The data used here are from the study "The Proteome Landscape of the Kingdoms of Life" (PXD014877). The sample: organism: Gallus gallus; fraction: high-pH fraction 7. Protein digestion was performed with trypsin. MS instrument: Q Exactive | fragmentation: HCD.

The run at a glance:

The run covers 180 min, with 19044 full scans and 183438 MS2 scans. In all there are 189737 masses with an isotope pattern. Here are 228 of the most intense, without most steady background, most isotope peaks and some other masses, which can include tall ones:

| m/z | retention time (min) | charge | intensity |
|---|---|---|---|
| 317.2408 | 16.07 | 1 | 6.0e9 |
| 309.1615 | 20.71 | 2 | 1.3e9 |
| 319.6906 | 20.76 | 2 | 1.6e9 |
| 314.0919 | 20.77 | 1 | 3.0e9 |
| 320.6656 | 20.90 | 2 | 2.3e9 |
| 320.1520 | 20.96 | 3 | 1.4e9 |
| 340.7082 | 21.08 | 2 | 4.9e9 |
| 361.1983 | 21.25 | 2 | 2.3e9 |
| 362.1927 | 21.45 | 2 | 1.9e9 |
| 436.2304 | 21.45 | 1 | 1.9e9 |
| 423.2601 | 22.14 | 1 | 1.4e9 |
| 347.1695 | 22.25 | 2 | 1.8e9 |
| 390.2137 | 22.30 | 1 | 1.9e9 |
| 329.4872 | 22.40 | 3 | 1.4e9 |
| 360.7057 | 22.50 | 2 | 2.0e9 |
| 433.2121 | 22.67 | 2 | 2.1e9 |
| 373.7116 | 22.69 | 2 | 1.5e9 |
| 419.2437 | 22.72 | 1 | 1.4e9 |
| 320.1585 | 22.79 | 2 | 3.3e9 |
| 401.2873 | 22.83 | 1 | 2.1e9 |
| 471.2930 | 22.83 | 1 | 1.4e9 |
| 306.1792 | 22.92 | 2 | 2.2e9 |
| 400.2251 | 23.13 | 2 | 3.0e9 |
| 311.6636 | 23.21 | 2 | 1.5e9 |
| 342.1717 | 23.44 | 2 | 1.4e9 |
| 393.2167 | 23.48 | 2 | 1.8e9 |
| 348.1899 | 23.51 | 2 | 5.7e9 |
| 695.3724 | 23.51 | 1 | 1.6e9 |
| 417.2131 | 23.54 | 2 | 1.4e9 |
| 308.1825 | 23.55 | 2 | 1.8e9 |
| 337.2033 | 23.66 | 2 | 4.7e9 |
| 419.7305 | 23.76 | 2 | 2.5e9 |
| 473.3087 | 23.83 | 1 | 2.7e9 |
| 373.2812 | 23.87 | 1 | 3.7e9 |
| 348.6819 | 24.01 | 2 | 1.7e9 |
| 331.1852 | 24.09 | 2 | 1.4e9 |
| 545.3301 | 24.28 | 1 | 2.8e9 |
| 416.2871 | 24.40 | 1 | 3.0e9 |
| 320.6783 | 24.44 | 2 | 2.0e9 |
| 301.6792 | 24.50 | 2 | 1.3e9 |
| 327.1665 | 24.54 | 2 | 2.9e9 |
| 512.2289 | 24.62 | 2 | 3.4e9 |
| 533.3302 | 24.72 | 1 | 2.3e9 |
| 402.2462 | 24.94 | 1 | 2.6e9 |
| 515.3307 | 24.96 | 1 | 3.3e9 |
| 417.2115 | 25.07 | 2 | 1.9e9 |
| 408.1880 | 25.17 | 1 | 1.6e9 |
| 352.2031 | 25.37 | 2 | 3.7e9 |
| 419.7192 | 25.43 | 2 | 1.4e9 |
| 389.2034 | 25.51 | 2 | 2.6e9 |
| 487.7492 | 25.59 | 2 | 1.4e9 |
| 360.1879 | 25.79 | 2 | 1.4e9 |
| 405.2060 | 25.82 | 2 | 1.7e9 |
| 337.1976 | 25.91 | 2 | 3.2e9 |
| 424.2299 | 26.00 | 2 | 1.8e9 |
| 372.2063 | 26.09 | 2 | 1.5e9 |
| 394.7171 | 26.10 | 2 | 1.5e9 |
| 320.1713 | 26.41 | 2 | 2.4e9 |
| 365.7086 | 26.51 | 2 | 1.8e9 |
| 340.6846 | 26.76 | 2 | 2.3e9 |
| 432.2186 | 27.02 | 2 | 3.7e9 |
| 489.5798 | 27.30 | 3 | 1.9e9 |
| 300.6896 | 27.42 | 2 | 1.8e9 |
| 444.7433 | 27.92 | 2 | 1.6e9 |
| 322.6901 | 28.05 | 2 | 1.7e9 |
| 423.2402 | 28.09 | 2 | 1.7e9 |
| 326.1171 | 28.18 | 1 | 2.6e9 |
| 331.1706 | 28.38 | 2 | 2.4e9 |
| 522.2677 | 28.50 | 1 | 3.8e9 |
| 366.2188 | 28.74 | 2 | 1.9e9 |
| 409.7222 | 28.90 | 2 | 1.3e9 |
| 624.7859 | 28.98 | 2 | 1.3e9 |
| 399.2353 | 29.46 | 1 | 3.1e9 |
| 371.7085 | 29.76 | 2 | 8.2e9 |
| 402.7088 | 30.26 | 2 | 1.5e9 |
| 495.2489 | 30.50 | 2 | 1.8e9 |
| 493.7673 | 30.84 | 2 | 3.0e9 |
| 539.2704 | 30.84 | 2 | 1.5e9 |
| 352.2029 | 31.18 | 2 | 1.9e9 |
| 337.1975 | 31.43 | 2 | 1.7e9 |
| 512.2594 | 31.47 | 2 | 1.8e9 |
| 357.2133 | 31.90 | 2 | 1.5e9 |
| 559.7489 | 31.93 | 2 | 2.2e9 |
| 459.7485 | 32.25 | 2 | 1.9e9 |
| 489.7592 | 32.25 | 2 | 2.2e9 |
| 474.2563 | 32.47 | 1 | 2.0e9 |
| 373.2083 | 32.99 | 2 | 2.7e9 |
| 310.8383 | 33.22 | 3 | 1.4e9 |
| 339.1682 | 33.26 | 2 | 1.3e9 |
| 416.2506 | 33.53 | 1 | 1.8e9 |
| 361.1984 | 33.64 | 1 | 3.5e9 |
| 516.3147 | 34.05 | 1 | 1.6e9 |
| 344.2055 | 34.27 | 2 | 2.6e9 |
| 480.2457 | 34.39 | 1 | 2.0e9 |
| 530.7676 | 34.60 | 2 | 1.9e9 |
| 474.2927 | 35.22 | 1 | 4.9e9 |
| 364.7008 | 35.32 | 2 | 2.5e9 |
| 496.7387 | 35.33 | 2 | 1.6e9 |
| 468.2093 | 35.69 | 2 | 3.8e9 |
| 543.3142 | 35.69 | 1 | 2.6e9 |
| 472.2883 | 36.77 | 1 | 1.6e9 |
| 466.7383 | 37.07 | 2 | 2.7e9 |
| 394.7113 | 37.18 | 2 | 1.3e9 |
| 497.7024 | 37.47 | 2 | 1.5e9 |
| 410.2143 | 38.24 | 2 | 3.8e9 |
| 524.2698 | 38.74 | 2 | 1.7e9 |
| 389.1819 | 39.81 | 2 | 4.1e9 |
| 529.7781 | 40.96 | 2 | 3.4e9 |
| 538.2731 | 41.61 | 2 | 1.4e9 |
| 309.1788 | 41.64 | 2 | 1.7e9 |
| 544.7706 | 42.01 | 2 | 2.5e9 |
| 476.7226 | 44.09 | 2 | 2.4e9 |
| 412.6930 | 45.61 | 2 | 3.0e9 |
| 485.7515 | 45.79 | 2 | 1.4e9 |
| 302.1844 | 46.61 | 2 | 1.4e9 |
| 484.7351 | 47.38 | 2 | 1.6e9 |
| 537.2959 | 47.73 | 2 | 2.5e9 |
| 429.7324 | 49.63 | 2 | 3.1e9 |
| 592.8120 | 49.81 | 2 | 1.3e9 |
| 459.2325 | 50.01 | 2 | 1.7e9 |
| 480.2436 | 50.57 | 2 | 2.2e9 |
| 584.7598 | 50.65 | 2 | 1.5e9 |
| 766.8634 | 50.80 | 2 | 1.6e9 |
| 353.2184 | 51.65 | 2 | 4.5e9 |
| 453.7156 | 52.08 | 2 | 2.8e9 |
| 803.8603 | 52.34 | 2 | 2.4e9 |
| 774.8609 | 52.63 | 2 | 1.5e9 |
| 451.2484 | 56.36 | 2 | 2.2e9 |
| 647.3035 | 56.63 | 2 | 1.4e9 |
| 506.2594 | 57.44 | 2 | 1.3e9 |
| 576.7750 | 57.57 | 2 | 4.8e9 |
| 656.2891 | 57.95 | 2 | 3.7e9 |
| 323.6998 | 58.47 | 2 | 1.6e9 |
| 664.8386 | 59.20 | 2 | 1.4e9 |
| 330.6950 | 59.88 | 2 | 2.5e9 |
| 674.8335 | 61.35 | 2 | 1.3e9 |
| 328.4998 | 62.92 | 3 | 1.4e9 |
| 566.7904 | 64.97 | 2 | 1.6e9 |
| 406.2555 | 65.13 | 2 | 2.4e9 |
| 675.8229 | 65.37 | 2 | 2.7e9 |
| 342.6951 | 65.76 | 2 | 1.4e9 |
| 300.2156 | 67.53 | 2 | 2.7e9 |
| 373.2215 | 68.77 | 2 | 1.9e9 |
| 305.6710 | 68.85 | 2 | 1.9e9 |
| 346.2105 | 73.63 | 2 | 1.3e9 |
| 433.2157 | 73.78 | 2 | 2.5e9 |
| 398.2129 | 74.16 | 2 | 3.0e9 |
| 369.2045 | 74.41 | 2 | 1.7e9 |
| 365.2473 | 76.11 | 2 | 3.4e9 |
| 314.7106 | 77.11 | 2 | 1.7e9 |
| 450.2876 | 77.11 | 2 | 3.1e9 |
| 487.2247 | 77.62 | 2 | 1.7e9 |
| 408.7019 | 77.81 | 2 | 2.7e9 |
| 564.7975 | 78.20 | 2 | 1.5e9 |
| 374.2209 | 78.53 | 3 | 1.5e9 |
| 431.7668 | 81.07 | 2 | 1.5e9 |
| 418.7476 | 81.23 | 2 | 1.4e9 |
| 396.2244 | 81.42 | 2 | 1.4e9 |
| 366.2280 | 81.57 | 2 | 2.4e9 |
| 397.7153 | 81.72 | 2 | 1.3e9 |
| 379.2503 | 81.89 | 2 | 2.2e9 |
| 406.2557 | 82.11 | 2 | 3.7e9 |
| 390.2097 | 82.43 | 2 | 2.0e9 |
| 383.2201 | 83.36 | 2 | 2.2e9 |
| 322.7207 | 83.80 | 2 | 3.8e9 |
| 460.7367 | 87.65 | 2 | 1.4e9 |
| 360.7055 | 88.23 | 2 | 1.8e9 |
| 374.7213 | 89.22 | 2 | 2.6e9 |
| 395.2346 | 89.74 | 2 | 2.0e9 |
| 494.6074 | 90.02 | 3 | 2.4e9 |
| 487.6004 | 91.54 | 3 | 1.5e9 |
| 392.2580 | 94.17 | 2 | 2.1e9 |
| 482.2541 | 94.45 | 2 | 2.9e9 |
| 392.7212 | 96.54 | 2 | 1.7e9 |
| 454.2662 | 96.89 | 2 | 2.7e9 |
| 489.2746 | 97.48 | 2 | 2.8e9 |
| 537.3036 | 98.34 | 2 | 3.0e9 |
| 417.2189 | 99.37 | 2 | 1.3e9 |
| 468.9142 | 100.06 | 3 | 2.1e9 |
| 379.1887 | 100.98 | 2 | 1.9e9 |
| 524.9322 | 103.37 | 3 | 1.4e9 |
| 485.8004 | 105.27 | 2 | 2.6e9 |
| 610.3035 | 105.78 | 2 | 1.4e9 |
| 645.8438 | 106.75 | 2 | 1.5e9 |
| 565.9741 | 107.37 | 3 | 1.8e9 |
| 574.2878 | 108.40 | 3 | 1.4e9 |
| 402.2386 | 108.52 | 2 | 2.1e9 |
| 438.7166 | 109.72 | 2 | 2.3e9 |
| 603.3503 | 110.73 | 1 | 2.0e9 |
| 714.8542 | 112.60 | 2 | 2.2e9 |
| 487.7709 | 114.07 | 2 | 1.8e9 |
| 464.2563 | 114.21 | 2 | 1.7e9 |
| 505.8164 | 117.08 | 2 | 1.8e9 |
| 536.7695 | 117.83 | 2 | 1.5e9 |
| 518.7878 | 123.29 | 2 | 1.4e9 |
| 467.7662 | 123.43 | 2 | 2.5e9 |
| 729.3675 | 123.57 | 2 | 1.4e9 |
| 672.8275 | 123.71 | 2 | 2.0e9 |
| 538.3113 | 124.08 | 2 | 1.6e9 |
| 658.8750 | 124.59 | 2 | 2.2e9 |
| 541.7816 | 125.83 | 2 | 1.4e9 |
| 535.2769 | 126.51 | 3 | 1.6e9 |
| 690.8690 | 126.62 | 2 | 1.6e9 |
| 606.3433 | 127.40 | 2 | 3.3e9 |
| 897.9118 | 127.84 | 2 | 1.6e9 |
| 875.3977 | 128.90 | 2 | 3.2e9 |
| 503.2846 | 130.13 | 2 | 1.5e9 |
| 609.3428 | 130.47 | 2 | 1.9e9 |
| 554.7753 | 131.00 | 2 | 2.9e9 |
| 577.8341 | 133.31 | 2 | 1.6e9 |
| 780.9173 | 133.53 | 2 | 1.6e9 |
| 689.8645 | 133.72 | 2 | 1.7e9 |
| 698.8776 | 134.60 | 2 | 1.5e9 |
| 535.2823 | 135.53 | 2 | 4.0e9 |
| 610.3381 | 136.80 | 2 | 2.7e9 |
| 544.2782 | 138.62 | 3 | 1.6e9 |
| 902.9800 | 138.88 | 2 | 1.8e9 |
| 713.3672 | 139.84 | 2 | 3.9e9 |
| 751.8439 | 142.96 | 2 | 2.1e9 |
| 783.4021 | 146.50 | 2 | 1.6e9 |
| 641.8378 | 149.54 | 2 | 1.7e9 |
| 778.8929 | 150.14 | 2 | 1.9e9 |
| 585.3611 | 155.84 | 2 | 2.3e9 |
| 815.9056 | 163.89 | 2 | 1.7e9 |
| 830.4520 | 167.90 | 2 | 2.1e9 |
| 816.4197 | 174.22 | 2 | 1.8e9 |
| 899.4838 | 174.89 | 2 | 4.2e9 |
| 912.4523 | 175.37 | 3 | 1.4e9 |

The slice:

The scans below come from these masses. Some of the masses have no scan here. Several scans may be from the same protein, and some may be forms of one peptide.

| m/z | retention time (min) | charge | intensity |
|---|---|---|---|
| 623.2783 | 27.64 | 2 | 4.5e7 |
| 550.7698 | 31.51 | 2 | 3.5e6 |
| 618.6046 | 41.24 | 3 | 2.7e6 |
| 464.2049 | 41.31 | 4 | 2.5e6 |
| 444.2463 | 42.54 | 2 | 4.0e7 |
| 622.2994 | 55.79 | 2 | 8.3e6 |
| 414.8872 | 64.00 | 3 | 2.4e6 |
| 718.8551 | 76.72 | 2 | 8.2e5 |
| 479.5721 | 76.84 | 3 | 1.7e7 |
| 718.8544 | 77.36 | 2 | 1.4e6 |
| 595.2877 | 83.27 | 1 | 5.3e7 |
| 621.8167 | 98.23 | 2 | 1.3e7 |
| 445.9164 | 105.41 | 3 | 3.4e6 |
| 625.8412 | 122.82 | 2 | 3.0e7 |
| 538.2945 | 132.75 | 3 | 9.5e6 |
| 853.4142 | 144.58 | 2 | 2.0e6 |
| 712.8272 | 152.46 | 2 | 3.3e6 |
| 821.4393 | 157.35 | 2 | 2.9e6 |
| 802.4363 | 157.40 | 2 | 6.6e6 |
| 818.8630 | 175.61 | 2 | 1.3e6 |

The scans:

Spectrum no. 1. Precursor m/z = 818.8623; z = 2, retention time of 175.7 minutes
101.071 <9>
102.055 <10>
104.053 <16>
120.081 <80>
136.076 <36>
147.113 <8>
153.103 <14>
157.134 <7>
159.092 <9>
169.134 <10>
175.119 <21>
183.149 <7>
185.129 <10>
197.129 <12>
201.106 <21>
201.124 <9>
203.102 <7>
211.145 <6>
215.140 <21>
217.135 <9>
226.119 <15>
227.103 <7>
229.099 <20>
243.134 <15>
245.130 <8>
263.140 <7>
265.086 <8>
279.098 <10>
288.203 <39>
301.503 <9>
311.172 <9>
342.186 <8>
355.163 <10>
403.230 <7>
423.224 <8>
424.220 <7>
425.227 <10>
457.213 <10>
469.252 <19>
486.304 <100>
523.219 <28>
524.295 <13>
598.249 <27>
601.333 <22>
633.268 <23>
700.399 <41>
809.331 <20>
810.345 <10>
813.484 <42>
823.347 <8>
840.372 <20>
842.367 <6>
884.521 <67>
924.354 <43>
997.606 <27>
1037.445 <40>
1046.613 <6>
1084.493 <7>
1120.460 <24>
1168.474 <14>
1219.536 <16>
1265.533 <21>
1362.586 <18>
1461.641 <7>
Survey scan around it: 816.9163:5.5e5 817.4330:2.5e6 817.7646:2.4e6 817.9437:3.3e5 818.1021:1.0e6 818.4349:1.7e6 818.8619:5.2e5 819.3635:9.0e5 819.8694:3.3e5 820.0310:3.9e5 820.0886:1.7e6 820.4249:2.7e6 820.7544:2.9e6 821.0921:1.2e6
Rank 1: [Gln->pyro-Glu]-QIFPMLDC[Carbamidomethyl]MDDLR (confidence 0.99)
Protein: ATP-dependent RNA helicase SUPV3L1, mitochondrial (SUPV3L1, Q5ZJT0)
Labelled peaks: 175.119 y1 +R; 288.203 y2 +L; 403.230 y3 +D; 809.331 y6 +C[Carbamidomethyl]MD; 924.354 y7 +D; 1037.445 y8 +L; 1168.474 y9 +M; 1265.533 y10 +P; 633.268 y10++; 469.252 b4; 355.163 b3-NH3; 197.129 a2; 810.345 p-NH3++; 342.186 int. PML; 457.213 int. PMLD; 101.071 immonium Q; 104.053 immonium M; 120.081 immonium F

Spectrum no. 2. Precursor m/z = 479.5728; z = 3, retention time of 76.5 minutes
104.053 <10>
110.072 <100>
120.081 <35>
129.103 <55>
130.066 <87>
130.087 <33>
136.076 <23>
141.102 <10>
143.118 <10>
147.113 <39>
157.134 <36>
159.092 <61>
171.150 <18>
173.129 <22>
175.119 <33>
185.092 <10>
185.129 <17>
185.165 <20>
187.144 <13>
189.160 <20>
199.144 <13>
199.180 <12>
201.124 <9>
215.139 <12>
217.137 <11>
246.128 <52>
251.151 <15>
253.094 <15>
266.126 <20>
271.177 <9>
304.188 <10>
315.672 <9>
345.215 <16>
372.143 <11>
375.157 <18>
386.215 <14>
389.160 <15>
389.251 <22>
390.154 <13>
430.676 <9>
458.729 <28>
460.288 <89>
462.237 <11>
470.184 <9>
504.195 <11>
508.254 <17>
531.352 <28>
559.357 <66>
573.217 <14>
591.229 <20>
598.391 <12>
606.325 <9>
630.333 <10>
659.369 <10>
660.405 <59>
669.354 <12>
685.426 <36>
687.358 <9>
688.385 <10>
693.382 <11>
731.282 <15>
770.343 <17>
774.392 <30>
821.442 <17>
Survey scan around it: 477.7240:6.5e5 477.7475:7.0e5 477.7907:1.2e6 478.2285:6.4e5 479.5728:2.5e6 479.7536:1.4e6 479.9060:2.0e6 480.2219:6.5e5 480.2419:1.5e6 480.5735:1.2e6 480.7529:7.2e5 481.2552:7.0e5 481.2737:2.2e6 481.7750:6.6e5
Rank 1: DHHNSWTVATLR (confidence 0.99)
Protein: Deubiquitinase OTUD6B (OTUD6B, Q5ZIP6)
Labelled peaks: 175.119 y1 +R; 389.251 y3 +TL; 460.288 y4 +A; 559.357 y5 +V; 660.405 y6 +T; 253.094 b2 +DH; 390.154 b3 +H; 504.195 b4 +N; 591.229 b5 +S; 389.160 b6++ +W; 271.177 y2-NH3; 372.143 b3-H2O; 573.217 b5-H2O; 430.676 b7-H2O++; 110.072 immonium H; 159.092 immonium W

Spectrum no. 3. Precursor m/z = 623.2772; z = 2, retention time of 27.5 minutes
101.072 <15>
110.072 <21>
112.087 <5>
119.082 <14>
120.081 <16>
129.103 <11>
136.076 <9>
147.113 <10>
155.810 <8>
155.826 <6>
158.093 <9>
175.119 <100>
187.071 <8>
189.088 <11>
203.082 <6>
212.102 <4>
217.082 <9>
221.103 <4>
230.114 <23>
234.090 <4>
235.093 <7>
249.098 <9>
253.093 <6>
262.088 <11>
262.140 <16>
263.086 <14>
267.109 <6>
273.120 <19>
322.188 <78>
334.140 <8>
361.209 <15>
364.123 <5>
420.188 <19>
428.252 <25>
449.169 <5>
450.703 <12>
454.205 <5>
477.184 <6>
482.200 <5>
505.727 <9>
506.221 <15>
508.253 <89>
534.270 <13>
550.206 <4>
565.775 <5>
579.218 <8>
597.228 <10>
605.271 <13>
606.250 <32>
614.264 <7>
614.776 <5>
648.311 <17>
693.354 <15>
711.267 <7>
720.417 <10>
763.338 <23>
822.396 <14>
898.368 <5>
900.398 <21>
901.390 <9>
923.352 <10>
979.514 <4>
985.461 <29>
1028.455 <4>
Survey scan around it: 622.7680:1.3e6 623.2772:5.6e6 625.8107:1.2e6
Rank 1: SEQHDNPDFR as its M+1 isotope (confidence 0.90)
Protein: Uncharacterized protein (RCJMB04_28o8, Q5ZI98)
Labelled peaks: 175.119 y1 +R; 322.188 y2 +F; 534.270 y4 +PD; 648.311 y5 +N; 763.338 y6 +D; 900.398 y7 +H; 450.703 y7++; 1028.455 y8 +Q; 217.082 b2 +SE; 482.200 b4 +QH; 597.228 b5 +D; 711.267 b6 +N; 923.352 b8 +PD; 158.093 y1-NH3; 420.188 y3-NH3; 505.727 y8-H2O++; 506.221 y8-NH3++; 579.218 b5-H2O; 189.088 a2; 454.205 a4; 212.102 int. NP; 253.093 int. HD; 101.072 immonium Q; 110.072 immonium H; 112.087 immonium R-NH3; 120.081 immonium F

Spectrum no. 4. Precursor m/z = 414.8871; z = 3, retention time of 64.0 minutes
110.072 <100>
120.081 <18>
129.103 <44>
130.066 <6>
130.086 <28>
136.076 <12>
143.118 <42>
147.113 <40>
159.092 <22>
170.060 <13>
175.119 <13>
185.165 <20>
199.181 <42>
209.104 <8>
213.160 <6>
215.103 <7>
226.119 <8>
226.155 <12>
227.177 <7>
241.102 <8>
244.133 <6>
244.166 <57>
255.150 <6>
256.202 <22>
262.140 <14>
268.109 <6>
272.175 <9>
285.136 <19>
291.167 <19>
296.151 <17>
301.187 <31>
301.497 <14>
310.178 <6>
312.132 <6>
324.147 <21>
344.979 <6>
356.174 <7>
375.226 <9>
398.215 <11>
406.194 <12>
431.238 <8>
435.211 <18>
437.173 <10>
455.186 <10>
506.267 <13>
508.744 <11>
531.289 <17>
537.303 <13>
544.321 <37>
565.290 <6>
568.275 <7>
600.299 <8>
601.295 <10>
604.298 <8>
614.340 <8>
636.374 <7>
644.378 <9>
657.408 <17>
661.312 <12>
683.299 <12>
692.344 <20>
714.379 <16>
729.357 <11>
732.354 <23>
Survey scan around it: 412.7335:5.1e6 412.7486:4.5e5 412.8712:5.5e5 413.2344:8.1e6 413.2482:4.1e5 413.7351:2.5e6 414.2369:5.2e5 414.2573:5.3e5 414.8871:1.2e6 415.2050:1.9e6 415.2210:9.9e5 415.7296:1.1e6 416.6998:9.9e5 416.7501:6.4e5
Rank 1: IIFHAGPTN[Deamidated]SGK (confidence 0.99)
Protein: ATP-dependent RNA helicase SUPV3L1, mitochondrial (SUPV3L1, Q5ZJT0)
Labelled peaks: 147.113 y1 +K; 291.167 y3 +SG; 406.194 y4 +N[Deamidated]; 604.298 y6 +PT; 661.312 y7 +G; 732.354 y8 +A; 435.211 y9++ +H; 508.744 y10++ +F; 565.290 y11++ +I; 227.177 b2 +II; 129.103 y1-H2O; 130.086 y1-NH3; 199.181 a2; 226.119 int. AGP; 356.174 int. FHA; 110.072 immonium H; 120.081 immonium F

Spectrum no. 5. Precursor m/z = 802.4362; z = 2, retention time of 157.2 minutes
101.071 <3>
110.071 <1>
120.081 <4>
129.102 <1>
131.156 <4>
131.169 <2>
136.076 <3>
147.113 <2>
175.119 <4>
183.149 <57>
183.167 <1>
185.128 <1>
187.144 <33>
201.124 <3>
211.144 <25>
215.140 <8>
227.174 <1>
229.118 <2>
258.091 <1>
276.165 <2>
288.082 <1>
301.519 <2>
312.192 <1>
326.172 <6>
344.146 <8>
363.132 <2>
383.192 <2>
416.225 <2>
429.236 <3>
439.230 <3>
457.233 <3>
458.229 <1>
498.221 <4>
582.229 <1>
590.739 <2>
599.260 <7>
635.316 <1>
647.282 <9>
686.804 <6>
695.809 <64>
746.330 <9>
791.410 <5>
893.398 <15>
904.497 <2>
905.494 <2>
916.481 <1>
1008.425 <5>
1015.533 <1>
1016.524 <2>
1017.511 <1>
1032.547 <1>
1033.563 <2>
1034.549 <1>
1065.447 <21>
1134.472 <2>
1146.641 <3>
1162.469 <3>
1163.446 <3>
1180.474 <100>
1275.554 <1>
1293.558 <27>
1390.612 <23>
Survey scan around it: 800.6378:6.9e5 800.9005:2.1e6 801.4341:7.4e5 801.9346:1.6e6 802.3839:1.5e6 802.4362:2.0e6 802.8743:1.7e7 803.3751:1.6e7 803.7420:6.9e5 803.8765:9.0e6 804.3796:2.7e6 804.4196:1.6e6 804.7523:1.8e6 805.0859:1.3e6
Rank 1: LDDIIQIGVC[Carbamidomethyl]NITK as its M+2 isotope (confidence 0.90)
Protein: ATP-dependent RNA helicase SUPV3L1, mitochondrial (SUPV3L1, Q5ZJT0)
Labelled peaks: 147.113 y1 +K; 635.316 y5; 791.410 y7 +GV; 904.497 y8 +I; 1032.547 y9 +Q; 229.118 b2 +LD; 344.146 b3 +D; 457.233 b4 +I; 129.102 y1-H2O; 1015.533 y9-NH3; 201.124 a2; 429.236 a4; 101.071 immonium Q; 905.494 y8 isotope

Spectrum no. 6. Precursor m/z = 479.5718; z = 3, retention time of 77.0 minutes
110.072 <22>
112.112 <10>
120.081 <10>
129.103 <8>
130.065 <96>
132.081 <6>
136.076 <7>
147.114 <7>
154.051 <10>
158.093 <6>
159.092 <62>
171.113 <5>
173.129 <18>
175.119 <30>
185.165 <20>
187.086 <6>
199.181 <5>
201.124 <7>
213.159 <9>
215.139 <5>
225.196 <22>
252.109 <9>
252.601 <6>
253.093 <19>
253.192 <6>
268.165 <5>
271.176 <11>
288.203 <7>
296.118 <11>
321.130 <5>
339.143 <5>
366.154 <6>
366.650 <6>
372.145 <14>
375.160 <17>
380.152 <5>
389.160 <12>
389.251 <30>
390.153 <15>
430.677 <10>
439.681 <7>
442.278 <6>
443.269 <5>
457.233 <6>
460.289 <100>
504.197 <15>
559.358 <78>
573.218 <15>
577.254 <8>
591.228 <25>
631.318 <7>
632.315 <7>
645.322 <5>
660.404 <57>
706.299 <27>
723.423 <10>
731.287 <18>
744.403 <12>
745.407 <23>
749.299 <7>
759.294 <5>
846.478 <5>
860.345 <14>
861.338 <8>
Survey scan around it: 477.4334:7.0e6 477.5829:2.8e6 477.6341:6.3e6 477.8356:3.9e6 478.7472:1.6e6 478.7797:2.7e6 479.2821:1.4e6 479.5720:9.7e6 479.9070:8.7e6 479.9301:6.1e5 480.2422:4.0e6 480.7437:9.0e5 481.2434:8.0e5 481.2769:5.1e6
Same precursor as scan 2. Recurring here: that scan's b4, b5, b6++, y1, y3, y4, y5 and y6.
Rank 1: DHHNSWTVATLR (confidence 0.99)
Protein: Deubiquitinase OTUD6B (OTUD6B, Q5ZIP6)
Labelled peaks: 175.119 y1 +R; 288.203 y2 +L; 389.251 y3 +T; 460.289 y4 +A; 559.358 y5 +V; 660.404 y6 +T; 846.478 y7 +W; 253.093 b2 +DH; 390.153 b3 +H; 504.197 b4 +N; 252.601 b4++; 591.228 b5 +S; 296.118 b5++; 389.160 b6++ +W; 439.681 b7++ +T; 158.093 y1-NH3; 271.176 y2-NH3; 442.278 y4-H2O; 372.145 b3-H2O; 573.218 b5-H2O; 759.294 b6-H2O; 380.152 b6-H2O++; 860.345 b7-H2O; 430.677 b7-H2O++; 171.113 int. VA; 173.129 int. TV-CO; 201.124 int. TV; 215.139 int. TL; 252.109 int. HN; 321.130 int. HNS-H2O; 339.143 int. HNS; 110.072 immonium H; 159.092 immonium W

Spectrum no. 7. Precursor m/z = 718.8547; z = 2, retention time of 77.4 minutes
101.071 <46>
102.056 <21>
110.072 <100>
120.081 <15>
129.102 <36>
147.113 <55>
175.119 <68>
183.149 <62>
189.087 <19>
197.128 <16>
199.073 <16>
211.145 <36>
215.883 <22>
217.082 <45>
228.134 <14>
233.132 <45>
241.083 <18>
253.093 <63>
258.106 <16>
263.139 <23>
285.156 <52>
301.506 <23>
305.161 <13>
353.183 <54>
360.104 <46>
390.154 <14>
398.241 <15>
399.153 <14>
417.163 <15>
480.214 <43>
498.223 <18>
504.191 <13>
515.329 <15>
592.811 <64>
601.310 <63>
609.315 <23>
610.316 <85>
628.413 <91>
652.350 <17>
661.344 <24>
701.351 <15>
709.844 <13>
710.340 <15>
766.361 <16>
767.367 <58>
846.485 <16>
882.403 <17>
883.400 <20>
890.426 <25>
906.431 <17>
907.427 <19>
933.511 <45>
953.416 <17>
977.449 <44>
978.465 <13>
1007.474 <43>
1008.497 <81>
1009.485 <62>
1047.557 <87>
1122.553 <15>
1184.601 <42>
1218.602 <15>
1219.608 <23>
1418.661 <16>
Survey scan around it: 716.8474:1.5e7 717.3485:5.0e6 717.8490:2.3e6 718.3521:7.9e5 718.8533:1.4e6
Same neutral mass as scan 6, in a different charge state and at about the same time. Shared peaks include that scan's b2, b3, b4, y1 and y7.
Rank 1: DHHNSWTVATLR (confidence 0.99)
Protein: Deubiquitinase OTUD6B (OTUD6B, Q5ZIP6)
Labelled peaks: 175.119 y1 +R; 846.485 y7; 933.511 y8 +S; 1047.557 y9 +N; 1184.601 y10 +H; 592.811 y10++; 661.344 y11++ +H; 253.093 b2 +DH; 390.154 b3 +H; 504.191 b4 +N; 480.214 b8-H2O++; 709.844 p-H2O++; 710.340 p-NH3++; 110.072 immonium H

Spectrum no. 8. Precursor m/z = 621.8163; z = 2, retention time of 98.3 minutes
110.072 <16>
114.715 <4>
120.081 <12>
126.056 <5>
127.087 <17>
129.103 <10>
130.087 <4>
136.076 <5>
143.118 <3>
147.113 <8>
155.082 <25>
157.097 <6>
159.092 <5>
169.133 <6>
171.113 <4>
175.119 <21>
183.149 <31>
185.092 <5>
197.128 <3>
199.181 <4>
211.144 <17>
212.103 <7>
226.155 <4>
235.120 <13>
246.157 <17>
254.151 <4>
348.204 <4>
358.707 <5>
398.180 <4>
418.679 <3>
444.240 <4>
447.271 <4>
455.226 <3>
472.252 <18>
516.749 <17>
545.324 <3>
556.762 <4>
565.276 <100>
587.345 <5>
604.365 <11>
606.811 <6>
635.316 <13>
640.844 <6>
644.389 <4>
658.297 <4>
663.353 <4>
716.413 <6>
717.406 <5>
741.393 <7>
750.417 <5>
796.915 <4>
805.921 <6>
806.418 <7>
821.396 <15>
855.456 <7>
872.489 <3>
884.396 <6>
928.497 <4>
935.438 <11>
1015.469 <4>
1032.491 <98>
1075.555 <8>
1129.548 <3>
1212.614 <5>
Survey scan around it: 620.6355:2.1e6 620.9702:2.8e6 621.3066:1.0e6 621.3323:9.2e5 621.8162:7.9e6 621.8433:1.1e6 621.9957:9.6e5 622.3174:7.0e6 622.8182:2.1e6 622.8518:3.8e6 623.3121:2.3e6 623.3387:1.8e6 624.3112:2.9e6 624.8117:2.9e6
Rank 1: LPPNWYPEAR (confidence 0.75) or IPPNWYPEAR (confidence 0.25)
I/L variants: identical fragment masses.
Protein: ATP-dependent RNA helicase SUPV3L1, mitochondrial (SUPV3L1, Q5ZJT0)
Labelled peaks under the best match: 175.119 y1 +R; 246.157 y2 +A; 472.252 y4 +PE; 635.316 y5 +Y; 821.396 y6 +W; 935.438 y7 +N; 1032.491 y8 +P; 516.749 y8++; 1129.548 y9 +P; 565.276 y9++; 211.144 b2 +LP; 455.226 y4-NH3; 1015.469 y8-NH3; 556.762 y9-NH3++; 183.149 a2; 212.103 int. PN; 398.180 int. PNW; 658.297 int. PPNWY; 136.076 immonium Y; 159.092 immonium W

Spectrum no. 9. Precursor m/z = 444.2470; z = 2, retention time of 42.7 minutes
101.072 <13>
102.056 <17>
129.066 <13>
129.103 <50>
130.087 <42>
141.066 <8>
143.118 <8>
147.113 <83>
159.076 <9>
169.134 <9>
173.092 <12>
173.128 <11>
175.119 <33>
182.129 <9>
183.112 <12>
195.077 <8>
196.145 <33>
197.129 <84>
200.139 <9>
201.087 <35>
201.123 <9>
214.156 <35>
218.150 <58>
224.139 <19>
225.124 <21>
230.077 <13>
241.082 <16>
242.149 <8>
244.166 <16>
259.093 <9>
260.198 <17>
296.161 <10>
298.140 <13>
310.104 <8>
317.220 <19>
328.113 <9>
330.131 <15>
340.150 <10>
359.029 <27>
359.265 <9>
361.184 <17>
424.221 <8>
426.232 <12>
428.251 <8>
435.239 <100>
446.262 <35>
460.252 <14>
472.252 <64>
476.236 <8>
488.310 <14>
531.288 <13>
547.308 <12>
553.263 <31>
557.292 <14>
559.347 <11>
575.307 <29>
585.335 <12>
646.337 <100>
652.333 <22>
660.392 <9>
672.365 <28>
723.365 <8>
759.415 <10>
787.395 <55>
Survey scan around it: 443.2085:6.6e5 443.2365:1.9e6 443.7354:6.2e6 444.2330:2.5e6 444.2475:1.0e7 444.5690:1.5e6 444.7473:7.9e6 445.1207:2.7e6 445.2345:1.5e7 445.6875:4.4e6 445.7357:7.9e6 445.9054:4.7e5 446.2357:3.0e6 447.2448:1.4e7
Rank 1: QLAEEVAK (confidence 0.99)
Protein: Deubiquitinase OTUD6B (OTUD6B, Q5ZIP6)
Labelled peaks: 147.113 y1 +K; 218.150 y2 +A; 317.220 y3 +V; 446.262 y4 +E; 575.307 y5 +E; 646.337 y6 +A; 759.415 y7 +L; 242.149 b2 +QL; 129.103 y1-H2O; 130.087 y1-NH3; 200.139 y2-H2O; 201.123 y2-NH3; 428.251 y4-H2O; 557.292 y5-H2O; 224.139 b2-H2O; 225.124 b2-NH3; 296.161 b3-NH3; 424.221 b4-H2O; 553.263 b5-H2O; 652.333 b6-H2O; 723.365 b7-H2O; 101.072 a1; 214.156 a2; 435.239 p-H2O++; 173.092 int. AE-CO; 201.087 int. AE; 241.082 int. EE-H2O; 259.093 int. EE; 330.131 int. AEE; 102.056 immonium E

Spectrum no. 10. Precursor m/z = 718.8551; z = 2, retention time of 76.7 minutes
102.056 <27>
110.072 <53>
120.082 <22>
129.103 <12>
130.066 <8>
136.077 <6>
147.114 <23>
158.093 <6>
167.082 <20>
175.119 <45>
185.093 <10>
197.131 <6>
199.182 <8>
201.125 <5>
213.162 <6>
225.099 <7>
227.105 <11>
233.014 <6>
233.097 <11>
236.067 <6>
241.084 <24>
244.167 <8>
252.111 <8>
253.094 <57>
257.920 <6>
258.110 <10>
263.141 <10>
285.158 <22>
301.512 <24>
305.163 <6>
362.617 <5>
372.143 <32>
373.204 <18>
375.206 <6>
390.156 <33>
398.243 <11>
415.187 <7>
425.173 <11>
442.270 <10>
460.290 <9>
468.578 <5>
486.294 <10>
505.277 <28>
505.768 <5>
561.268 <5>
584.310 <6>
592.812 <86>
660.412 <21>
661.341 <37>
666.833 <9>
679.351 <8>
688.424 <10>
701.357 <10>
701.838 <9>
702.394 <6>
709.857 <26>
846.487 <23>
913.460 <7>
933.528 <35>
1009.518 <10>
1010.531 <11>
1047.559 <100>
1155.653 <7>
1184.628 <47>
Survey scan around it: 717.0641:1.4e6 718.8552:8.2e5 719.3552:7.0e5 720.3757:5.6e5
The same precursor as scan 7. Shared peaks include scan 7's b2, b3, y1, y7, y8, y9, y10++ and y11++.
Rank 1: DHHNSWTVATLR (confidence 0.99)
Protein: Deubiquitinase OTUD6B (OTUD6B, Q5ZIP6)
Labelled peaks: 175.119 y1 +R; 460.290 y4 +ATL; 660.412 y6 +TV; 846.487 y7 +W; 933.528 y8 +S; 1047.559 y9 +N; 1184.628 y10 +H; 592.812 y10++; 661.341 y11++ +H; 253.094 b2 +DH; 390.156 b3 +H; 158.093 y1-NH3; 442.270 y4-H2O; 584.310 y10-NH3++; 372.143 b3-H2O; 225.099 a2; 709.857 p-H2O++; 201.125 int. TV; 252.111 int. HN; 110.072 immonium H

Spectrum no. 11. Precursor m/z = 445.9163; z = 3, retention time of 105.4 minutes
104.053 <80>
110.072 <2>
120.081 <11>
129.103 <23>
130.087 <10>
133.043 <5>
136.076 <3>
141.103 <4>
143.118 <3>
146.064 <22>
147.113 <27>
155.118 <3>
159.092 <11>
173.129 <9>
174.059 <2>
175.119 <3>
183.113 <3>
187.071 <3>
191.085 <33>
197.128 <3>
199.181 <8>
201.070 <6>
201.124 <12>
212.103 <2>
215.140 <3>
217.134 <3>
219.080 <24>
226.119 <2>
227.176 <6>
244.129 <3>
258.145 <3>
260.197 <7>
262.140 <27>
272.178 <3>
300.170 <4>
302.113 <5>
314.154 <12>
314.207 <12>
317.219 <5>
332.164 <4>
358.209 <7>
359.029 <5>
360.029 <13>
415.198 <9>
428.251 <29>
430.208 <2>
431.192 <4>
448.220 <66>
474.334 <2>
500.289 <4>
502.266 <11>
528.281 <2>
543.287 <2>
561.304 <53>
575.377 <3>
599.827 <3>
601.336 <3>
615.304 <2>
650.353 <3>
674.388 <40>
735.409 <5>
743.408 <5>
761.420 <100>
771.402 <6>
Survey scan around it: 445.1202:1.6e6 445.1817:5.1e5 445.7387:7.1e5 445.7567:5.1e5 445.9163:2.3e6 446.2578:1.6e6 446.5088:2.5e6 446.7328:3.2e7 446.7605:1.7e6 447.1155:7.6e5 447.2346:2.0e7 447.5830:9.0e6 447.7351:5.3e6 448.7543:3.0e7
Rank 1: KEPFVC[Carbamidomethyl]TTLLK (confidence 0.90)
Protein: ATP-dependent RNA helicase SUPV3L1, mitochondrial (SUPV3L1, Q5ZJT0)
Labelled peaks: 147.113 y1 +K; 260.197 y2 +L; 474.334 y4 +TL; 575.377 y5 +T; 735.409 y6 +C[Carbamidomethyl]; 258.145 b2 +KE; 502.266 b4 +PF; 601.336 b5 +V; 129.103 y1-H2O; 130.087 y1-NH3; 120.081 immonium F; 133.043 immonium C(cam)

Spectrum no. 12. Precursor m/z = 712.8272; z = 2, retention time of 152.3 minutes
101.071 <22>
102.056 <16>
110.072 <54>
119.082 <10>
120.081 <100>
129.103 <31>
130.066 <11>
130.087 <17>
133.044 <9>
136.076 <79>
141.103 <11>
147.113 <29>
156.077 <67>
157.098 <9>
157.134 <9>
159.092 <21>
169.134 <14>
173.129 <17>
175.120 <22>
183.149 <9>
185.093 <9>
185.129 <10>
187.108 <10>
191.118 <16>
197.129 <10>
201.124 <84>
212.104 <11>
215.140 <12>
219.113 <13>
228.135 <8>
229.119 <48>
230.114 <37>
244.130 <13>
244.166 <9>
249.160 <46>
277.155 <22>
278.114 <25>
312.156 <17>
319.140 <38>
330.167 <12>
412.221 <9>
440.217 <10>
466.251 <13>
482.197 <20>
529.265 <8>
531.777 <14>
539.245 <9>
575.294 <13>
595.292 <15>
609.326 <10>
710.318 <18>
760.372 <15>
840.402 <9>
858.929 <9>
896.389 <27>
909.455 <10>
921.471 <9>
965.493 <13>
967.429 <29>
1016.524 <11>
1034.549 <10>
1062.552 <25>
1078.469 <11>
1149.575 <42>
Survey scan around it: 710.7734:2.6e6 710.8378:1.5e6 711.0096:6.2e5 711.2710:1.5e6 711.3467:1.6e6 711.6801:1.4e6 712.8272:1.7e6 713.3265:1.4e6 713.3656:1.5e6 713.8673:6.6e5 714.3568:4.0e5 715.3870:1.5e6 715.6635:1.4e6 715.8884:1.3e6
Rank 1: DLTQAWDLYYH (confidence 0.99)
Protein: Serine/threonine-protein kinase mTOR (MTOR, P42345, Homo sapiens)
Labelled peaks: 156.077 y1 +H; 319.140 y2 +Y; 482.197 y3 +Y; 595.292 y4 +L; 710.318 y5 +D; 896.389 y6 +W; 967.429 y7 +A; 229.119 b2 +DL; 330.167 b3 +T; 529.265 b5 +QA; 1078.469 y8-NH3; 539.245 y8-H2O++; 312.156 b3-H2O; 440.217 b4-H2O; 201.124 a2; 197.129 int. LT-H2O; 212.104 int. TQ-H2O; 215.140 int. LT; 230.114 int. TQ; 249.160 int. LY-CO; 277.155 int. LY; 101.071 immonium Q; 110.072 immonium H; 136.076 immonium Y; 159.092 immonium W

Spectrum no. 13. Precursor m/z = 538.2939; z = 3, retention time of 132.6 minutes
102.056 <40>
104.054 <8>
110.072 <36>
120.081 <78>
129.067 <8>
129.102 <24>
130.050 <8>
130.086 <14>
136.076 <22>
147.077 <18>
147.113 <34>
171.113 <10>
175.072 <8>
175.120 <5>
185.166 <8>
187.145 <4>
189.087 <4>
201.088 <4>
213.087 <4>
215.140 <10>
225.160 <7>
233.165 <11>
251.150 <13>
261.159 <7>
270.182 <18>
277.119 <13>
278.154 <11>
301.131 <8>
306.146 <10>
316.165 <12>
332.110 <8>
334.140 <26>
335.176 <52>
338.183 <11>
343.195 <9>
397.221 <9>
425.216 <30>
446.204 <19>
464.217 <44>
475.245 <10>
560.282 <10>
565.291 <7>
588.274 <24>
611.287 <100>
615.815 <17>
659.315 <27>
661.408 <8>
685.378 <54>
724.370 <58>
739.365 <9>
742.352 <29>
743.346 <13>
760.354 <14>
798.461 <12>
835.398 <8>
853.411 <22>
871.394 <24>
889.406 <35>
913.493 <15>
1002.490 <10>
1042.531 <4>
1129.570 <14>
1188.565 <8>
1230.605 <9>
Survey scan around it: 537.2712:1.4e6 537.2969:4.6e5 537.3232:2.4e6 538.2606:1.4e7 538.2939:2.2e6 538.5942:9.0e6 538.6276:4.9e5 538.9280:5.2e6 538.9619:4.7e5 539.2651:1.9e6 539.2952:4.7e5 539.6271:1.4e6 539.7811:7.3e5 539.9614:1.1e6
Rank 1: LGVITSEDLPLHYR (confidence 0.99)
Protein: Uncharacterized protein (RCJMB04_28o8, Q5ZI98)
Labelled peaks: 175.120 y1 +R; 338.183 y2 +Y; 475.245 y3 +H; 685.378 y5 +PL; 343.195 y5++; 798.461 y6 +L; 913.493 y7 +D; 1042.531 y8 +E; 1129.570 y9 +S; 565.291 y9++; 1230.605 y10 +T; 615.815 y10++; 171.113 b2 +LG; 270.182 b3 +V; 332.110 int. SED; 102.056 immonium E; 110.072 immonium H; 136.076 immonium Y

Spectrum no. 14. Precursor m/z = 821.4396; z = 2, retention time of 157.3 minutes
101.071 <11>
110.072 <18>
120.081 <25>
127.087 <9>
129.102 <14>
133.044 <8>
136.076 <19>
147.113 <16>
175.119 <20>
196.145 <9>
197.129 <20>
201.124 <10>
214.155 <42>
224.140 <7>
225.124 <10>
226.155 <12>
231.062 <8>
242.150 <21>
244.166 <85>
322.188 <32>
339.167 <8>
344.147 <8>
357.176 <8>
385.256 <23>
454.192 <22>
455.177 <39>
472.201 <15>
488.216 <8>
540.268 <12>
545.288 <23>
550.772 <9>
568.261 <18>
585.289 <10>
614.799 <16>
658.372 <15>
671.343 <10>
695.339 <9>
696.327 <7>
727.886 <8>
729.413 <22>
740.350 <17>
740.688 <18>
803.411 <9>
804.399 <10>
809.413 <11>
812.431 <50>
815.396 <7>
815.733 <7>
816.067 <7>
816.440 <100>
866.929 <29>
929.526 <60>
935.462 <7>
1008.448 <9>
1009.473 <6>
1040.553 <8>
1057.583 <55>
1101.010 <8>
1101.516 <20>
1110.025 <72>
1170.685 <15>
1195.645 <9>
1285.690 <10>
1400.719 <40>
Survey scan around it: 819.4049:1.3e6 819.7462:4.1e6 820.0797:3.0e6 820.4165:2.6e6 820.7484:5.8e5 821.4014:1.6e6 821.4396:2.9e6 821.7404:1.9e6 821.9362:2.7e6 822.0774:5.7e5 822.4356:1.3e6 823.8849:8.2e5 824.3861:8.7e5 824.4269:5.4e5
Rank 1: QIDDLQISALC[Carbamidomethyl]PLR (confidence 0.90)
Protein: Uncharacterized protein (RCJMB04_28o8, Q5ZI98)
Labelled peaks: 175.119 y1 +R; 385.256 y3 +PL; 545.288 y4 +C[Carbamidomethyl]; 658.372 y5 +L; 729.413 y6 +A; 816.440 y7 +S; 929.526 y8 +I; 1057.583 y9 +Q; 1285.690 y11 +DL; 1400.719 y12 +D; 242.150 b2 +QI; 357.176 b3 +D; 472.201 b4 +D; 585.289 b5 +L; 1040.553 y9-NH3; 224.140 b2-H2O; 225.124 b2-NH3; 339.167 b3-H2O; 454.192 b4-H2O; 455.177 b4-NH3; 568.261 b5-NH3; 695.339 b6-H2O; 696.327 b6-NH3; 101.071 a1; 214.155 a2; 812.431 p-H2O++; 201.124 int. IS; 231.062 int. DD; 344.147 int. IDD; 133.044 immonium C(cam)

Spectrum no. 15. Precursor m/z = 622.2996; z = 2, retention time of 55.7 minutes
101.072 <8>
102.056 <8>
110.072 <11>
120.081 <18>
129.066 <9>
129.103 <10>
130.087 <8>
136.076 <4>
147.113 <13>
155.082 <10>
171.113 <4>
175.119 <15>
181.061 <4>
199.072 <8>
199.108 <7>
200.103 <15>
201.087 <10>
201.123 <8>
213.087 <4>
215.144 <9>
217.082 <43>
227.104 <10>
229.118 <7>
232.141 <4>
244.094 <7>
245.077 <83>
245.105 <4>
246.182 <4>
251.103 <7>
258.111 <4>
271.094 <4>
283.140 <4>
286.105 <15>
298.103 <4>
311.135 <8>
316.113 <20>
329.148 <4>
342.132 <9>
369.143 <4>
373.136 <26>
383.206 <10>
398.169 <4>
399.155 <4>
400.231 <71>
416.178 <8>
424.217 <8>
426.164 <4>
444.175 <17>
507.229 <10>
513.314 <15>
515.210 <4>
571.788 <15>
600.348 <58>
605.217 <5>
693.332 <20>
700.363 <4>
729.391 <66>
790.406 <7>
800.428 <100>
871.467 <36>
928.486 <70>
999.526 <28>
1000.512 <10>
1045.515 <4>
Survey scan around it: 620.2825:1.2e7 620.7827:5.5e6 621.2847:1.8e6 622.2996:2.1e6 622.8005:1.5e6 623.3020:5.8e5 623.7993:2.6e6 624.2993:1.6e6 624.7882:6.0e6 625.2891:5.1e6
Rank 1: DEAGAAESLPAGR (confidence 0.99)
Protein: BDP1ral transcription factor IIIB subunit (BDP1, A0A8V0YAS3)
Labelled peaks: 175.119 y1 +R; 232.141 y2 +G; 400.231 y4 +PA; 513.314 y5 +L; 600.348 y6 +S; 729.391 y7 +E; 800.428 y8 +A; 871.467 y9 +A; 928.486 y10 +G; 999.526 y11 +A; 245.077 b2 +DE; 316.113 b3 +A; 373.136 b4 +G; 444.175 b5 +A; 515.210 b6 +A; 383.206 y4-NH3; 298.103 b3-H2O; 426.164 b5-H2O; 217.082 a2; 416.178 a5; 101.072 int. AG-CO; 129.066 int. AG; 200.103 int. AGA; 201.087 int. EA; 201.123 int. SL; 258.111 int. EAG; 329.148 int. EAGA; 102.056 immonium E

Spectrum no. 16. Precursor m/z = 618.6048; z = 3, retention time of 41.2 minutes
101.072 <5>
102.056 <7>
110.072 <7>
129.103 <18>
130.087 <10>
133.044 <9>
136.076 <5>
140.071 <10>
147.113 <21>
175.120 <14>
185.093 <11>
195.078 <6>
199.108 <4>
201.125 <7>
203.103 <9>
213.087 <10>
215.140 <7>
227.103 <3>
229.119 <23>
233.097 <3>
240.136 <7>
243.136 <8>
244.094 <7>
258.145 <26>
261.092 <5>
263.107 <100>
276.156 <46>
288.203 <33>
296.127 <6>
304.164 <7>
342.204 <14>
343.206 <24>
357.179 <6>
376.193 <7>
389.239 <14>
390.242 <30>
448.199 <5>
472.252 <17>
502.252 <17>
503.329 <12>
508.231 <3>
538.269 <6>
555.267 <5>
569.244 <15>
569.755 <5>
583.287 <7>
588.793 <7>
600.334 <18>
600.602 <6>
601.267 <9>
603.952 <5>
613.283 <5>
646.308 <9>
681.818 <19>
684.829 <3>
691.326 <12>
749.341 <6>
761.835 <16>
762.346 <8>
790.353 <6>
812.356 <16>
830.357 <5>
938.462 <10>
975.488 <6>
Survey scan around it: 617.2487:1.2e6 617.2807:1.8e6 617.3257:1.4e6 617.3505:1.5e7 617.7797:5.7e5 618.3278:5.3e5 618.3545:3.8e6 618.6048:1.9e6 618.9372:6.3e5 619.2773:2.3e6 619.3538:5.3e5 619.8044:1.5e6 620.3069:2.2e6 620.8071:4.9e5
Rank 1: ETTC[Carbamidomethyl]ADTHGLHEPEEK (confidence 0.99)
Protein: BDP1ral transcription factor IIIB subunit (BDP1, A0A8V0YAS3)
Labelled peaks: 147.113 y1 +K; 276.156 y2 +E; 203.103 y3++ +E; 502.252 y4 +P; 938.462 y8; 538.269 y9++ +H; 588.793 y10++ +T; 646.308 y11++ +D; 681.818 y12++ +A; 761.835 y13++ +C[Carbamidomethyl]; 812.356 y14++ +T; 129.103 y1-H2O; 130.087 y1-NH3; 258.145 y2-H2O; 613.283 y5-H2O; 213.087 b2-H2O; 102.056 a1; 110.072 immonium H; 133.044 immonium C(cam)

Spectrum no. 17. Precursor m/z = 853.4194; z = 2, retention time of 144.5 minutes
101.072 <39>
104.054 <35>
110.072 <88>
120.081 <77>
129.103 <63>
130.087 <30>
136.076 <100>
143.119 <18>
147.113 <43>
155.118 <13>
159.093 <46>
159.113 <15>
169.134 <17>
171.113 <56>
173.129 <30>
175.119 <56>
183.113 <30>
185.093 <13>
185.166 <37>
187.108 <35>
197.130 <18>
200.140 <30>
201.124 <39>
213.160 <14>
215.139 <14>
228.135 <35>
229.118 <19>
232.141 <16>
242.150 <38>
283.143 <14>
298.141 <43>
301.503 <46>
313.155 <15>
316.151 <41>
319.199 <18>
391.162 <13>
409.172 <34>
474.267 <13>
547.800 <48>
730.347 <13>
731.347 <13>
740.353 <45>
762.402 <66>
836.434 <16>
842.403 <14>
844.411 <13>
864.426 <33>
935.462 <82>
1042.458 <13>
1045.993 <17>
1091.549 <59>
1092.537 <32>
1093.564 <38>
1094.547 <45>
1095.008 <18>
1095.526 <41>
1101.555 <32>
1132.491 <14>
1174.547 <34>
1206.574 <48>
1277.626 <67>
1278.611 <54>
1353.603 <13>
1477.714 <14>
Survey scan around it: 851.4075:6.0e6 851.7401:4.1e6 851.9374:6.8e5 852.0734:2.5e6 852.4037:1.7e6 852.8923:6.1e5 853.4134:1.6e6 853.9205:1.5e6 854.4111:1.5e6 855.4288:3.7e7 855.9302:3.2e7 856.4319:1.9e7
Rank 1: IDSIADGVANFELEGR (confidence 0.99)
Protein: Deubiquitinase OTUD6B (OTUD6B, Q5ZIP6)
Labelled peaks: 175.119 y1 +R; 232.141 y2 +G; 474.267 y4 +LE; 864.426 y7 +NFE; 935.462 y8 +A; 1091.549 y10 +GV; 1206.574 y11 +D; 1277.626 y12 +A; 1477.714 y14 +SI; 229.118 b2 +ID; 316.151 b3 +S; 298.141 b3-H2O; 201.124 a2; 844.411 p-H2O++; 228.135 int. GVA; 391.162 int. NFE; 120.081 immonium F

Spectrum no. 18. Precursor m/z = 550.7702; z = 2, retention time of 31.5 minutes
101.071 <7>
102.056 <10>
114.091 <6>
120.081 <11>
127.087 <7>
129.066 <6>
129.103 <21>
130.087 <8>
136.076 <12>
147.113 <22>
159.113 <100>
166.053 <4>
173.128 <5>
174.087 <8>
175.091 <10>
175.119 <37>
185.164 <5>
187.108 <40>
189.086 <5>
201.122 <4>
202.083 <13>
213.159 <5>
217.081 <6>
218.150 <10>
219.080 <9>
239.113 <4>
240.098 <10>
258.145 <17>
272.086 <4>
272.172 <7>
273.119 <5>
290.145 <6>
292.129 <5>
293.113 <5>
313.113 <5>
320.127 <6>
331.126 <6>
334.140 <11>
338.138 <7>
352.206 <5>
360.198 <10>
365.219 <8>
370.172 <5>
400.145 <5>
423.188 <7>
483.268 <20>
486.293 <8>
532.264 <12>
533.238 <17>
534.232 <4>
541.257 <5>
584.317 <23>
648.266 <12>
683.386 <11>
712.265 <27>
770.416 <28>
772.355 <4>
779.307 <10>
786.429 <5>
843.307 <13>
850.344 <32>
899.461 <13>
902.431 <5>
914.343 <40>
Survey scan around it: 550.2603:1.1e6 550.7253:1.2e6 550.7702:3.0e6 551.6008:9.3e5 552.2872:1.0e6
Rank 1: NSESVTPNPR (confidence 0.99)
Protein: DET1 homolog (DET1, Q7L5Y6, Homo sapiens)
Labelled peaks: 175.119 y1 +R; 272.172 y2 +P; 483.268 y4 +PN; 584.317 y5 +T; 683.386 y6 +V; 770.416 y7 +S; 899.461 y8 +E; 202.083 b2 +NS; 331.126 b3 +E; 313.113 b3-H2O; 400.145 b4-H2O; 174.087 a2; 102.056 immonium E

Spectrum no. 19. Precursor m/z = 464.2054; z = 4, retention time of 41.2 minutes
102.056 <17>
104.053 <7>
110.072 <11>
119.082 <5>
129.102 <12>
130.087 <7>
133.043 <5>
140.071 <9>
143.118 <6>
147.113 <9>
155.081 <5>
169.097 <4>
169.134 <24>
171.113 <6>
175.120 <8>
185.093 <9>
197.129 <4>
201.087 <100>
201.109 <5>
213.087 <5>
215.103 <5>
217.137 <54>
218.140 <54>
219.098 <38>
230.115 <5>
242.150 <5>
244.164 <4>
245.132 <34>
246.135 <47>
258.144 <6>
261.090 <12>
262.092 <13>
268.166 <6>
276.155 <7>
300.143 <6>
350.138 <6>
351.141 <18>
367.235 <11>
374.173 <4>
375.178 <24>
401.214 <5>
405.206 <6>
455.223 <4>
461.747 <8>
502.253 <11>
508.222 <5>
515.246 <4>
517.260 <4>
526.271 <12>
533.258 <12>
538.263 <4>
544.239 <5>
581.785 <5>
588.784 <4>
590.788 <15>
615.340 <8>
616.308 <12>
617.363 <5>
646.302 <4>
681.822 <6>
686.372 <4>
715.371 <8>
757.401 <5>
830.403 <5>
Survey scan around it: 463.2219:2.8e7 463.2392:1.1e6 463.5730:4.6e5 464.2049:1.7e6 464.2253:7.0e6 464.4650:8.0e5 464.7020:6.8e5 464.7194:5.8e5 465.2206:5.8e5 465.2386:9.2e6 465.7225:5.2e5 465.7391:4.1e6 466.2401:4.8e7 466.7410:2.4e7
The same neutral mass as scan 16, in a different charge state and at about the same time. Shared peaks include that scan's y1, y2, y4, y9++, y10++, y11++ and y12++.
Rank 1: ETTC[Carbamidomethyl]ADTHGLHEPEEK (confidence 0.90)
Protein: BDP1ral transcription factor IIIB subunit (BDP1, A0A8V0YAS3)
Labelled peaks: 147.113 y1 +K; 276.155 y2 +E; 405.206 y3 +E; 502.253 y4 +P; 538.263 y9++; 588.784 y10++ +T; 646.302 y11++ +D; 681.822 y12++ +A; 508.222 y13+++ +C[Carbamidomethyl]; 129.102 y1-H2O; 130.087 y1-NH3; 258.144 y2-H2O; 213.087 b2-H2O; 102.056 a1; 110.072 immonium H; 133.043 immonium C(cam)

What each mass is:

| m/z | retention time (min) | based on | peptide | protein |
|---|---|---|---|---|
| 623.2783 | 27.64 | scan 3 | SEQHDNPDFR as its M+1 isotope | Uncharacterized protein (Q5ZI98) |
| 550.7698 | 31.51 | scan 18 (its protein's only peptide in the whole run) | NSESVTPNPR | DET1 (rests on one peptide) |
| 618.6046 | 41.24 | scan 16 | ETTC[Carbamidomethyl]ADTHGLHEPEEK | BDP1 |
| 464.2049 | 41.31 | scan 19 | ETTC[Carbamidomethyl]ADTHGLHEPEEK | BDP1 |
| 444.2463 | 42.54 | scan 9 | QLAEEVAK | OTUD6B |
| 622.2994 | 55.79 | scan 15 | DEAGAAESLPAGR | BDP1 |
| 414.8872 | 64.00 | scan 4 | IIFHAGPTN[Deamidated]SGK | SUPV3L1 |
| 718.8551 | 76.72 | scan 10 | DHHNSWTVATLR | OTUD6B |
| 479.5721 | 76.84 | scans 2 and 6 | DHHNSWTVATLR | OTUD6B |
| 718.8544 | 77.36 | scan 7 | DHHNSWTVATLR | OTUD6B |
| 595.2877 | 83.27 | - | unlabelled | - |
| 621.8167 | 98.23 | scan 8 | LPPNWYPEAR (I or L uncertain) | SUPV3L1 |
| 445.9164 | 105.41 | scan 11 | KEPFVC[Carbamidomethyl]TTLLK | SUPV3L1 |
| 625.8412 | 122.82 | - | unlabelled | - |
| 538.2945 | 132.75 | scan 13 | LGVITSEDLPLHYR | Uncharacterized protein (Q5ZI98) |
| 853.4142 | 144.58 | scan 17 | IDSIADGVANFELEGR | OTUD6B |
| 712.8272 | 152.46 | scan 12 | DLTQAWDLYYH | MTOR |
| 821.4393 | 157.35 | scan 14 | QIDDLQISALC[Carbamidomethyl]PLR | Uncharacterized protein (Q5ZI98) |
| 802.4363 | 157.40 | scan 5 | LDDIIQIGVC[Carbamidomethyl]NITK as its M+2 isotope | SUPV3L1 |
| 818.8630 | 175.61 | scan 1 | [Gln->pyro-Glu]-QIFPMLDC[Carbamidomethyl]MDDLR | SUPV3L1 |

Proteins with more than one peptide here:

- Scans 1, 4, 5, 8 and 11: 5 peptides of ATP-dependent RNA helicase SUPV3L1, mitochondrial (SUPV3L1, Q5ZJT0). These scans cover residues 156-168, 175-184, 190-201, 570-580 and 650-663 of its 794 residues.
- Scans 2, 6, 7, 9, 10 and 17: 3 peptides of Deubiquitinase OTUD6B (OTUD6B, Q5ZIP6). These scans cover residues 50-57, 83-98 and 178-189 of its 302 residues.
- Scans 3, 13 and 14: 3 peptides of Uncharacterized protein (RCJMB04_28o8, Q5ZI98). These scans cover residues 23-32, 156-169 and 222-235 of its 788 residues.
- Scans 15, 16 and 19: 2 peptides of BDP1ral transcription factor IIIB subunit (BDP1, A0A8V0YAS3). These scans cover residues 37-49 and 684-699 of its 2181 residues.